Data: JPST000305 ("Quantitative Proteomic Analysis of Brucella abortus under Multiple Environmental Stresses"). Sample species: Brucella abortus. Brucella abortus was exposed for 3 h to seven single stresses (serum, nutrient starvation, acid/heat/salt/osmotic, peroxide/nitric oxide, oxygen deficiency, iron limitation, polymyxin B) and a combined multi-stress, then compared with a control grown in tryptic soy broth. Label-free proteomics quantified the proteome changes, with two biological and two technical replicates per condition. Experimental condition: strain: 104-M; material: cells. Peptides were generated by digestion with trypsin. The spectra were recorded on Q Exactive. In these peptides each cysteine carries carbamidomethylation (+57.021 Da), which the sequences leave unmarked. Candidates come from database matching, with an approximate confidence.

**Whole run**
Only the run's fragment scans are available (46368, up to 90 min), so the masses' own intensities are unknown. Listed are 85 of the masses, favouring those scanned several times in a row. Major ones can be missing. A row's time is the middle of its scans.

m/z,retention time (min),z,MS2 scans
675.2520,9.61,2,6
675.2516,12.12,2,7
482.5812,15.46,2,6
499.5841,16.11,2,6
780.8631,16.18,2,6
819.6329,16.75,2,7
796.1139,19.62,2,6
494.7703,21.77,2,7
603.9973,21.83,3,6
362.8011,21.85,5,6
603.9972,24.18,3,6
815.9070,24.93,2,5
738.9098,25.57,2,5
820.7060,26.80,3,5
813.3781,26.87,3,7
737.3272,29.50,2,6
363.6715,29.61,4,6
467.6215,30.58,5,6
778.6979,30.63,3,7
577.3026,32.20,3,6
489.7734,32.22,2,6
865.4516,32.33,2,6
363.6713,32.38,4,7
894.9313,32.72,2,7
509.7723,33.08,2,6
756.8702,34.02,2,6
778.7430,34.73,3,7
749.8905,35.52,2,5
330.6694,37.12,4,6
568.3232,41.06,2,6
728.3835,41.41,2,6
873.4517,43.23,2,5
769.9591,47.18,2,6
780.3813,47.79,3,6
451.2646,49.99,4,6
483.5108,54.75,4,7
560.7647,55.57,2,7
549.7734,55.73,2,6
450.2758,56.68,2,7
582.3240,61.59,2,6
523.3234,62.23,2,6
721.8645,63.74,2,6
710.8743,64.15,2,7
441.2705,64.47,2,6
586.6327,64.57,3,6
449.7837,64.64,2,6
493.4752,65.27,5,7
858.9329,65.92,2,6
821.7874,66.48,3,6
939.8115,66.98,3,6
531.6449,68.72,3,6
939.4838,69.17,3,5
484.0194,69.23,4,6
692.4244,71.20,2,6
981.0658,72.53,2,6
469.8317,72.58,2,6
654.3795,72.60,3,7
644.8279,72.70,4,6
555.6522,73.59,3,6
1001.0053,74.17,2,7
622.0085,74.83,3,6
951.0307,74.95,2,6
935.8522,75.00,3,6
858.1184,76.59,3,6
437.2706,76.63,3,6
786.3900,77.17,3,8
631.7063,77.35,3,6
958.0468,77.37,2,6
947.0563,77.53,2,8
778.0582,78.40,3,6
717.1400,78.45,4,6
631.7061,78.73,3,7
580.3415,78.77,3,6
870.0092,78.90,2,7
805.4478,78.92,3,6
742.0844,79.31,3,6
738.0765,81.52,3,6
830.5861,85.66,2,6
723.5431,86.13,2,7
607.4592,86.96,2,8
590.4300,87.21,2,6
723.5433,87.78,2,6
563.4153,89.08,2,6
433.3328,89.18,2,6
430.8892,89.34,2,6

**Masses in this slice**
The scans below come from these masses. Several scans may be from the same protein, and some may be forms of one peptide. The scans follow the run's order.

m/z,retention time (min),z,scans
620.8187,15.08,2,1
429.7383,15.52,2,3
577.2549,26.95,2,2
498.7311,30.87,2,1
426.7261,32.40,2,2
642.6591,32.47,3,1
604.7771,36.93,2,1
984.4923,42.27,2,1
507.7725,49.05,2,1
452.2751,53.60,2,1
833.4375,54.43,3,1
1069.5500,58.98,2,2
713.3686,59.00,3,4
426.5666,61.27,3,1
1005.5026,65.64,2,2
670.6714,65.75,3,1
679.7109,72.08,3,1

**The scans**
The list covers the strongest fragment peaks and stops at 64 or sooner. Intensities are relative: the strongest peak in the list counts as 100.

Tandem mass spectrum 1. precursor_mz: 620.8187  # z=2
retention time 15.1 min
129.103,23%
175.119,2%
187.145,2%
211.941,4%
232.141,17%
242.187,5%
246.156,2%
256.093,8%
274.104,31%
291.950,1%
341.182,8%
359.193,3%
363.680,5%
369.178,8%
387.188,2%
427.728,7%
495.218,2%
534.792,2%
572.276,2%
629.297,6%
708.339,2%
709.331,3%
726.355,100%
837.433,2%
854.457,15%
Fragment matches: 175.12 = y1 | 232.14 = y2 | 242.19 = IK internal | 256.09 = b3-H2O | 274.10 = b3 | 359.19 = a4 | 363.68 = y7++ | 369.18 = b4-H2O | 387.19 = b4 | 427.73 = y8++ | 495.22 = PGPQD internal | 534.79 = y10++ | 572.28 = y5 | 629.30 = y6 | 708.34 = y7-H2O | 709.33 = y7-NH3 | 726.36 = y7 | 854.46 = y8
Top candidate: GDTIKPGPQDGR - confident
From: NuoE, NADH dehydrogenase I, E subunit (nuoE, Q57DU7)

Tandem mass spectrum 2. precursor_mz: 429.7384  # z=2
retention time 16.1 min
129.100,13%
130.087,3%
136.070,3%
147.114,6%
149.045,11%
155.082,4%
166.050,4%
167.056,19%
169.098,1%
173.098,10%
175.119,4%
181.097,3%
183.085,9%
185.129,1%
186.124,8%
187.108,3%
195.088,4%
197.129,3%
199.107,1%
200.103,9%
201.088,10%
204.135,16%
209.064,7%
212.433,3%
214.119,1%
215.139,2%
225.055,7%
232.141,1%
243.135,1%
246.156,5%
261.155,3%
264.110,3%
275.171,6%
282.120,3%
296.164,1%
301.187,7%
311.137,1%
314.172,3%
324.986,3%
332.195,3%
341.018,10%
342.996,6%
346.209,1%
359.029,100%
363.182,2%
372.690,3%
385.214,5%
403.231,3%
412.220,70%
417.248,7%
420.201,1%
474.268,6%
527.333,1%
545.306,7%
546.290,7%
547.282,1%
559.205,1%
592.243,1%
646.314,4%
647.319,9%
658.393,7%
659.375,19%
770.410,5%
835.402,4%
Fragment matches: 130.09 = y1-NH3 | 147.11 = y1 | 201.09 = b2 | 261.16 = y2 | 296.16 = b3-H2O | 314.17 = b3 | 332.20 = y3 | 385.21 = b4 | 403.23 = y4 | 474.27 = y5 | 545.31 = y6 | 658.39 = y7 | 770.41 = y8-NH3
Top candidate: AELAAAANK - fairly confident
From: Oxidoreductase, short-chain dehydrogenase/reductase family (BruAb2_0486, Q578M6)
Likely also present: AQLEAAGAK, charge 2, m/z 429.74; its peaks: 200.10 = b2 | 275.17 = y3 | 346.21 = y4 | 417.25 = y5 | 546.29 = y6 | 659.38 = y7

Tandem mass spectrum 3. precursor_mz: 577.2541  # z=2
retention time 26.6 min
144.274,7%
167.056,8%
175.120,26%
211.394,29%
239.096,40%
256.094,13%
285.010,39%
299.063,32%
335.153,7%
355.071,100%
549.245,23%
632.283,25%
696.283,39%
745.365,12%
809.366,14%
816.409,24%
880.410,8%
Fragment matches: 175.12 = y1 | 256.09 = b3-H2O | 335.15 = y2 | 549.25 = y4 | 632.28 = y5-CH4SO | 696.28 = y5 | 745.37 = y6-CH4SO | 809.37 = y6 | 816.41 = y7-CH4SO | 880.41 = y7
Top candidate: GSEALM[Oxidation]DVCR - confident
From: NuoE, NADH dehydrogenase I, E subunit (nuoE, Q57DU7)

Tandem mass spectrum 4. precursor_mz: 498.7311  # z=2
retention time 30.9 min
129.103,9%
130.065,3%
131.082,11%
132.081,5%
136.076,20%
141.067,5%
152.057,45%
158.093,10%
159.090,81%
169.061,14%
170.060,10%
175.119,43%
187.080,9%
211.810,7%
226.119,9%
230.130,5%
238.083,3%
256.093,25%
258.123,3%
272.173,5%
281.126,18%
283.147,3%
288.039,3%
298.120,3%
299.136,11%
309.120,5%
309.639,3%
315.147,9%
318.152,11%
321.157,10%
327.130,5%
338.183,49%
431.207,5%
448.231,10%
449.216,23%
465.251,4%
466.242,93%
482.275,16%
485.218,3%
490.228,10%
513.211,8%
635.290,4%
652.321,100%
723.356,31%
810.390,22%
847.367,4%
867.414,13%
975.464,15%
Fragment matches: 136.08 = imm Y | 158.09 = y1-NH3 | 159.09 = imm W | 169.06 = b2-H2O | 175.12 = y1 | 230.13 = AW-CO internal | 256.09 = b3-H2O | 258.12 = AW internal | 315.15 = WQ internal | 318.15 = y4-NH3++ | 321.16 = y2-NH3 | 327.13 = b4-H2O | 338.18 = y2 | 448.23 = y3-H2O | 449.22 = y3-NH3 | 466.24 = y3 | 513.21 = b5-H2O | 635.29 = y4-NH3 | 652.32 = y4 | 723.36 = y5 | 810.39 = y6 | 867.41 = y7
Top candidate: EGSAWQYR - confident
From: Glucose/galactose transporter (gluP, P0C105)

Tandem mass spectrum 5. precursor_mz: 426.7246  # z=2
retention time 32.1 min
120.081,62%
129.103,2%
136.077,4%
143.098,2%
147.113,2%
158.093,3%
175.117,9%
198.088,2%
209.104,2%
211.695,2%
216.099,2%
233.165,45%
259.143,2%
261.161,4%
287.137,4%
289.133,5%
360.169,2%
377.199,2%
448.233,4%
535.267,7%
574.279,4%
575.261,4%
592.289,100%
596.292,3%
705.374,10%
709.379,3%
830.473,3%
Fragment matches: 120.08 = imm F | 158.09 = y1-NH3 | 175.12 = y1 | 198.09 = GSA-H2O internal | 216.10 = GSA internal | 233.17 = a2 | 261.16 = b2 | 287.14 = GSAA internal | 289.13 = y2-NH3 | 360.17 = y3-NH3 | 377.20 = y3 | 448.23 = y4 | 535.27 = y5 | 574.28 = y6-H2O | 575.26 = y6-NH3 | 592.29 = y6 | 705.37 = y7
Top candidate: FIGSAAMR - confident
From: Glucose/galactose transporter (gluP, P0C105)

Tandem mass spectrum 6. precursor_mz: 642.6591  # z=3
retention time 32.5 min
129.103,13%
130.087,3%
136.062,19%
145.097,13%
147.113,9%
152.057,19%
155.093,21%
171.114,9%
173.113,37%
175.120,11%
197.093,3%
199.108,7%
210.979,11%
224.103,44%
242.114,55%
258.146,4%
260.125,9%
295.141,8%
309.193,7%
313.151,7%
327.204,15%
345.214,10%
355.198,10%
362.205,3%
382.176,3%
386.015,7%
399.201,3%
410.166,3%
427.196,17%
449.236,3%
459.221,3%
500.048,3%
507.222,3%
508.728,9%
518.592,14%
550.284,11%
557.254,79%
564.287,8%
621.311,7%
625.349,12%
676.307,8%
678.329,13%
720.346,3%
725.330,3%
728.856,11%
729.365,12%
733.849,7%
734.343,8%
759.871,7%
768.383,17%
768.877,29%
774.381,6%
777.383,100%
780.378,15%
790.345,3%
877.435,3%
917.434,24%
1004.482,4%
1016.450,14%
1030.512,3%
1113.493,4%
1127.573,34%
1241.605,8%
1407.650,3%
Fragment matches: 129.10 = y1-H2O | 130.09 = y1-NH3 | 145.10 = a2 | 147.11 = y1 | 171.11 = PT-CO internal | 199.11 = PT internal | 242.11 = b3-H2O | 258.15 = y2-NH3 | 260.13 = b3 | 295.14 = PTN-H2O internal | 313.15 = PTN internal | 355.20 = b4-H2O | 362.21 = y3 | 382.18 = y7-NH3++ | 427.20 = PTNN internal | 449.24 = y4 | 459.22 = y8++ | 550.28 = y5 | 564.29 = y10++ | 621.31 = y11++ | 678.33 = y12++ | 720.35 = y13-NH3++ | 728.86 = y13++ | 768.38 = y14-H2O++ | 768.88 = y14-NH3++ | 774.38 = b15-NH3++ | 777.38 = y14++ | 780.38 = y7 | 877.44 = y16++ | 917.43 = y8 | 1030.51 = y9 | 1127.57 = y10 | 1241.61 = y11
Top candidate: ATSIPTNNPLHTETSSQK - confident
From: Glucose/galactose transporter (gluP, P0C105)

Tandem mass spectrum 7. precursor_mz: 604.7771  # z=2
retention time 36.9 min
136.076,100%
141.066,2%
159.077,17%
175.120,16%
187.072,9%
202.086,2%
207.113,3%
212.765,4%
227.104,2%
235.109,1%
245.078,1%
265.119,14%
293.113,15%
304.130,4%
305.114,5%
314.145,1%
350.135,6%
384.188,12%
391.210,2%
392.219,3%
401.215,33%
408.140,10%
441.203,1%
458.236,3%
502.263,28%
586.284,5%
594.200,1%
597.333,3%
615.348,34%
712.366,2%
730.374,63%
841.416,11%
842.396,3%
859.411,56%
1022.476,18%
Fragment matches: 136.08 = imm Y | 159.08 = a2 | 175.12 = y1 | 187.07 = b2 | 207.11 = AY-CO internal | 227.10 = PE internal | 235.11 = AY internal | 245.08 = ED internal | 265.12 = YE-CO internal | 293.11 = YE internal | 350.14 = b3 | 384.19 = y3-NH3 | 401.22 = y3 | 408.14 = YED internal | 502.26 = y4 | 594.20 = b5 | 597.33 = y5-H2O | 615.35 = y5 | 712.37 = y6-H2O | 730.37 = y6 | 841.42 = y7-H2O | 842.40 = y7-NH3 | 859.41 = y7 | 1022.48 = y8
Top candidate: DAYEDLTPER - confident
From: NuoE, NADH dehydrogenase I, E subunit (nuoE, Q57DU7)

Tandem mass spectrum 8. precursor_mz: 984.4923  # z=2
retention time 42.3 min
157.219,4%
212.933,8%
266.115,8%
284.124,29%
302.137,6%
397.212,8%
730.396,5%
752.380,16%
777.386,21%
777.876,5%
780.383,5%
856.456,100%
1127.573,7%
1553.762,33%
Compared with scan 6, this peptide measures about 42.01 Da heavier. Recurring here: that scan's y7, y10 and y14++. Moved by the same mass: scan 6's b3 to 302.14.
Fragment matches: 284.12 = b3-H2O | 302.14 = b3 | 397.21 = b4-H2O | 777.39 = y14++ | 780.38 = y7 | 1127.57 = y10 | 1553.76 = y14
Top candidate: [Acetyl]-ATSIPTNNPLHTETSSQK - tentative
From: Glucose/galactose transporter (gluP, P0C105), if the peptide is right

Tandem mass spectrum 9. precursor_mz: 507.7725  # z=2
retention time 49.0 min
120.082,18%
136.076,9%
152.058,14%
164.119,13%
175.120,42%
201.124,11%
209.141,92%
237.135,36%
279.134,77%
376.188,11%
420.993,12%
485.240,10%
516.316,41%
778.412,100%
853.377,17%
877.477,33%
Fragment matches: 120.08 = imm F | 175.12 = y1 | 209.14 = a2 | 237.14 = b2 | 376.19 = FDL internal | 516.32 = y4 | 778.41 = y6 | 877.48 = y7
Top candidate: HVFDLLDR - confident
From: Oxidoreductase, short-chain dehydrogenase/reductase family (BruAb2_0486, Q578M6)

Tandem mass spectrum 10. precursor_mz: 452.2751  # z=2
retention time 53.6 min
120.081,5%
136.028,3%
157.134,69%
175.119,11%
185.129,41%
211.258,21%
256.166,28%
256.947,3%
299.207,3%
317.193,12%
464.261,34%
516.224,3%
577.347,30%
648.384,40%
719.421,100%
Fragment matches: 120.08 = imm F | 157.13 = a2 | 175.12 = y1 | 185.13 = b2 | 256.17 = b3 | 317.19 = y3 | 464.26 = y4 | 577.35 = y5 | 648.38 = y6 | 719.42 = y7
Top candidate: ALAALFAAR - confident
From: Oxidoreductase, short-chain dehydrogenase/reductase family (BruAb2_0486, Q578M6)

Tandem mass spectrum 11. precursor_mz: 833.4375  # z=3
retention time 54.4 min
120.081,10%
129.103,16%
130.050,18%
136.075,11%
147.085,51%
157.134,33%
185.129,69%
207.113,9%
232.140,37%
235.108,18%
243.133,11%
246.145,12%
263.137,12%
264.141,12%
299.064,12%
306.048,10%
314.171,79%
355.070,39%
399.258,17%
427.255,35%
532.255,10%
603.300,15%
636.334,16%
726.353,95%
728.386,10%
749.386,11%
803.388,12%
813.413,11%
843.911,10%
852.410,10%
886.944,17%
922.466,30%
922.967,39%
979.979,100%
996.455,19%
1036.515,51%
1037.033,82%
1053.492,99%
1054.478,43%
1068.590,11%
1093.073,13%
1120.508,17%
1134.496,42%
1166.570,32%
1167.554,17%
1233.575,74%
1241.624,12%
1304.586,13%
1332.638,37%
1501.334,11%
Fragment matches: 120.08 = imm F | 157.13 = a2 | 185.13 = b2 | 232.14 = y2 | 243.13 = EI internal | 314.17 = b3 | 399.26 = a4 | 427.26 = b4 | 726.35 = y7 | 813.41 = y16++ | 886.94 = y17++ | 922.47 = y18++ | 922.97 = y18++ iso1 | 979.98 = y19++ | 1036.52 = y20++ | 1068.59 = y10 | 1093.07 = y21++ | 1166.57 = y11-NH3
Top candidate: LAEIIDAFEAGKGDTIKPGPQDGR - fairly confident
From: NuoE, NADH dehydrogenase I, E subunit (nuoE, Q57DU7)
Likely also present: LASEFEDRDAVVLGGSTDNEFVK, charge 3, m/z 833.41; its peaks: 636.33 = y5 | 852.41 = y7 | 996.46 = y9 | 1233.58 = b11 | 1332.64 = b12

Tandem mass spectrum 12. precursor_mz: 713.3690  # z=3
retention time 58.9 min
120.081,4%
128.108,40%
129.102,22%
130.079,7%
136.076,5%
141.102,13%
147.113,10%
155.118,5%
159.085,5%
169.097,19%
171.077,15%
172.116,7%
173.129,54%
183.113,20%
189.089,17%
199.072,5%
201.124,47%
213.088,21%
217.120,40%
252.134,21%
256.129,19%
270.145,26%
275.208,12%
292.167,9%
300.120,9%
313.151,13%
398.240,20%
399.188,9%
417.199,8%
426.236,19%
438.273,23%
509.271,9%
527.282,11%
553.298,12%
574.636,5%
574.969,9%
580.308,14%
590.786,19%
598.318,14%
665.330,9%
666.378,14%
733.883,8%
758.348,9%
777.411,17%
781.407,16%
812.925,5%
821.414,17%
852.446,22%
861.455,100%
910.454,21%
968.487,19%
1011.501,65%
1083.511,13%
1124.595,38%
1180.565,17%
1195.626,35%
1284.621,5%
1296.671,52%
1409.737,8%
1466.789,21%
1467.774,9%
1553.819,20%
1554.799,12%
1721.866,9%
Fragment matches: 129.10 = y1-H2O | 136.08 = imm Y | 141.10 = PA-CO internal | 147.11 = y1 | 169.10 = PA internal | 171.08 = TS-H2O internal | 173.13 = a2 | 183.11 = b2-H2O | 189.09 = TS internal | 201.12 = b2 | 256.13 = PAS internal | 270.15 = b3-H2O | 275.21 = y2 | 292.17 = YK internal | 313.15 = PASG internal | 399.19 = b4-H2O | 417.20 = b4 | 426.24 = PASGL internal | 438.27 = y3 | 527.28 = PASGLT internal | 553.30 = y4 | 598.32 = y10++ | 666.38 = y5 | 733.88 = y13++ | 777.41 = y14++ | 781.41 = y6 | 812.93 = y15++ | 852.45 = y16-H2O++ | 861.46 = y16++ | 910.45 = y7 | 1011.50 = y8 | 1124.60 = y9 | 1195.63 = y10 | 1296.67 = y11 | 1409.74 = y12 | 1466.79 = y13 | 1553.82 = y14
Top candidate: VTSEPASGLTALTEDLDYKK - confident
From: NuoE, NADH dehydrogenase I, E subunit (nuoE, Q57DU7)

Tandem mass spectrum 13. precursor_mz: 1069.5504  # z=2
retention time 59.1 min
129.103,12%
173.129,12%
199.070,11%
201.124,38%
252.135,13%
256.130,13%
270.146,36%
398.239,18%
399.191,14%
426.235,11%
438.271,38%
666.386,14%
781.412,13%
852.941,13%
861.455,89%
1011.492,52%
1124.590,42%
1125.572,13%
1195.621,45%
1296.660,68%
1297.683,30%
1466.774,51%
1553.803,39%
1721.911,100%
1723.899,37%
The same neutral mass as scan 12, in a different charge state and at about the same time. Shared peaks include scan 12's y6, y8, y9, y10, y11, y13, y14 and y16++.
Fragment matches: 129.10 = y1-H2O | 173.13 = a2 | 201.12 = b2 | 256.13 = PAS internal | 270.15 = b3-H2O | 399.19 = b4-H2O | 426.24 = PASGL internal | 438.27 = y3 | 666.39 = y5 | 781.41 = y6 | 852.94 = y16-NH3++ | 861.46 = y16++ | 1011.49 = y8 | 1124.59 = y9 | 1195.62 = y10 | 1296.66 = y11 | 1466.77 = y13 | 1553.80 = y14 | 1721.91 = y16
Top candidate: VTSEPASGLTALTEDLDYKK - confident
From: NuoE, NADH dehydrogenase I, E subunit (nuoE, Q57DU7)

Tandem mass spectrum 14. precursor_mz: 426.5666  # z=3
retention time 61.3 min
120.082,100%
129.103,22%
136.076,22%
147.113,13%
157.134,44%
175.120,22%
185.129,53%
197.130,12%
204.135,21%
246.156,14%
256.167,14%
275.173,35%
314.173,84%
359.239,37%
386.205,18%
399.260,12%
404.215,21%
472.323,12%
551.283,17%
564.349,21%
Fragment matches: 120.08 = imm F | 129.10 = y1-H2O | 147.11 = y1 | 157.13 = a2 | 185.13 = b2 | 204.14 = y2 | 275.17 = y3 | 314.17 = b3 | 386.21 = y4-H2O | 404.22 = y4 | 551.28 = y5
Top candidate: LAEIIDAFEAGK with an M+1 precursor - confident
From: NuoE, NADH dehydrogenase I, E subunit (nuoE, Q57DU7)

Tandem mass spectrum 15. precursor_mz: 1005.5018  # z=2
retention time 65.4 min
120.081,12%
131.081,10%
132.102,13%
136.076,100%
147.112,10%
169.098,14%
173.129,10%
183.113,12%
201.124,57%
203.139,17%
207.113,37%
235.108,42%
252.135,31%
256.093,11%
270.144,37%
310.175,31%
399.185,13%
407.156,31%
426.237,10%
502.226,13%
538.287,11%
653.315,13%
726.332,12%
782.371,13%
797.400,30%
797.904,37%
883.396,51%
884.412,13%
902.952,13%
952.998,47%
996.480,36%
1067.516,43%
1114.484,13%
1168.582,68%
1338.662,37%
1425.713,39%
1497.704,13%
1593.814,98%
Compared with scan 12, this peptide measures about 128.10 Da lighter. Recurring here: that scan's b2 and y1. Moved by the same mass: scan 12's y3 to 310.18 (y2 here), y5 to 538.29 (y4 here), y6 to 653.32 (y5 here), y7 to 782.37 (y6 here), y8 to 883.40 (y7 here).
Fragment matches: 136.08 = imm Y | 147.11 = y1 | 169.10 = PA internal | 173.13 = a2 | 183.11 = b2-H2O | 201.12 = b2 | 270.14 = b3-H2O | 310.18 = y2 | 399.19 = b4-H2O | 426.24 = PASGL internal | 538.29 = y4 | 653.32 = y5 | 782.37 = y6 | 797.40 = y15++ | 797.90 = y15++ iso1 | 883.40 = y7 | 996.48 = y8 | 1067.52 = y9 | 1168.58 = y10 | 1338.66 = y12 | 1425.71 = y13 | 1593.81 = y15
Top candidate: VTSEPASGLTALTEDLDYK - confident
From: NuoE, NADH dehydrogenase I, E subunit (nuoE, Q57DU7)

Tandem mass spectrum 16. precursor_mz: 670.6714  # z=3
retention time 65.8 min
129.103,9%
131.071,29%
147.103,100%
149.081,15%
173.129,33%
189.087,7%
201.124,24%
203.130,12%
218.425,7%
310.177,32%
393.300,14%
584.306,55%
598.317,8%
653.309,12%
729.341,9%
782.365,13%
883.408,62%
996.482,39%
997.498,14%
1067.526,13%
The same neutral mass as scan 15, at another charge and at about the same time. Shared peaks include that scan's b2, y2, y5, y6, y7, y8 and y9.
Fragment matches: 129.10 = y1-H2O | 173.13 = a2 | 189.09 = TS internal | 201.12 = b2 | 310.18 = y2 | 653.31 = y5 | 729.34 = b8 | 782.37 = y6 | 883.41 = y7 | 996.48 = y8 | 1067.53 = y9
Top candidate: VTSEPASGLTALTEDLDYK - fairly confident
From: NuoE, NADH dehydrogenase I, E subunit (nuoE, Q57DU7)

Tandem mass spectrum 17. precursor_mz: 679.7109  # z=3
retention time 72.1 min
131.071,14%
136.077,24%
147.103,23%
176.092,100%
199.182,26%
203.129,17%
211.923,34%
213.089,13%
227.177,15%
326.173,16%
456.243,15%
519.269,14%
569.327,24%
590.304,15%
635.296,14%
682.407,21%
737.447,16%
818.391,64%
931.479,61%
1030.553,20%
Fragment matches: 199.18 = a2 | 213.09 = PD internal | 227.18 = b2 | 326.17 = PDI internal | 519.27 = y4 | 590.30 = y5 | 682.41 = b7 | 818.39 = y7 | 931.48 = y8 | 1030.55 = y9
Top candidate: LILADGVPDIVINNAGWTR - fairly confident
From: Oxidoreductase, short-chain dehydrogenase/reductase family (BruAb2_0486, Q578M6)

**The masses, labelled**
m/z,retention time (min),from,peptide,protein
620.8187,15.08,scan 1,GDTIKPGPQDGR,nuoE
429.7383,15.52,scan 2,AELAAAANK,"Oxidoreductase, short-chain dehydrogenase/reductase family (Q578M6)"
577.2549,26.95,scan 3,GSEALM[Oxidation]DVCR,nuoE
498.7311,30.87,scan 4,EGSAWQYR,gluP
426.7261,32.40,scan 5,FIGSAAMR,gluP
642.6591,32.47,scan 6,ATSIPTNNPLHTETSSQK,gluP
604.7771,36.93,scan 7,DAYEDLTPER,nuoE
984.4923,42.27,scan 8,[Acetyl]-ATSIPTNNPLHTETSSQK (uncertain),"gluP, if the peptide is right"
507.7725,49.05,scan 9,HVFDLLDR,"Oxidoreductase, short-chain dehydrogenase/reductase family (Q578M6)"
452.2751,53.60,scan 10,ALAALFAAR,"Oxidoreductase, short-chain dehydrogenase/reductase family (Q578M6)"
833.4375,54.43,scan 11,LAEIIDAFEAGKGDTIKPGPQDGR,nuoE
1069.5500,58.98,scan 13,VTSEPASGLTALTEDLDYKK,nuoE
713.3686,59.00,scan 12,VTSEPASGLTALTEDLDYKK,nuoE
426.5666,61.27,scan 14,LAEIIDAFEAGK with an M+1 precursor,nuoE
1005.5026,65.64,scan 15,VTSEPASGLTALTEDLDYK,nuoE
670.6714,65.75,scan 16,VTSEPASGLTALTEDLDYK,nuoE
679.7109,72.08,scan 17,LILADGVPDIVINNAGWTR,"Oxidoreductase, short-chain dehydrogenase/reductase family (Q578M6)"

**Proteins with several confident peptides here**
- Scans 1, 3, 7, 11, 12, 13, 14, 15 and 16: 7 peptides of NuoE, NADH dehydrogenase I, E subunit (nuoE, Q57DU7). These scans cover residues 108-117 and 155-208 of its 237 residues.
- Scans 2, 9, 10 and 17: 4 peptides of Oxidoreductase, short-chain dehydrogenase/reductase family (BruAb2_0486, Q578M6). These scans cover residues 24-32 and 55-90 of its 257 residues.
- Scans 4, 5 and 6: 3 peptides of Glucose/galactose transporter (gluP, P0C105). These scans cover residues 2-19, 228-235 and 291-298 of its 412 residues. Scan 8 may belong here too.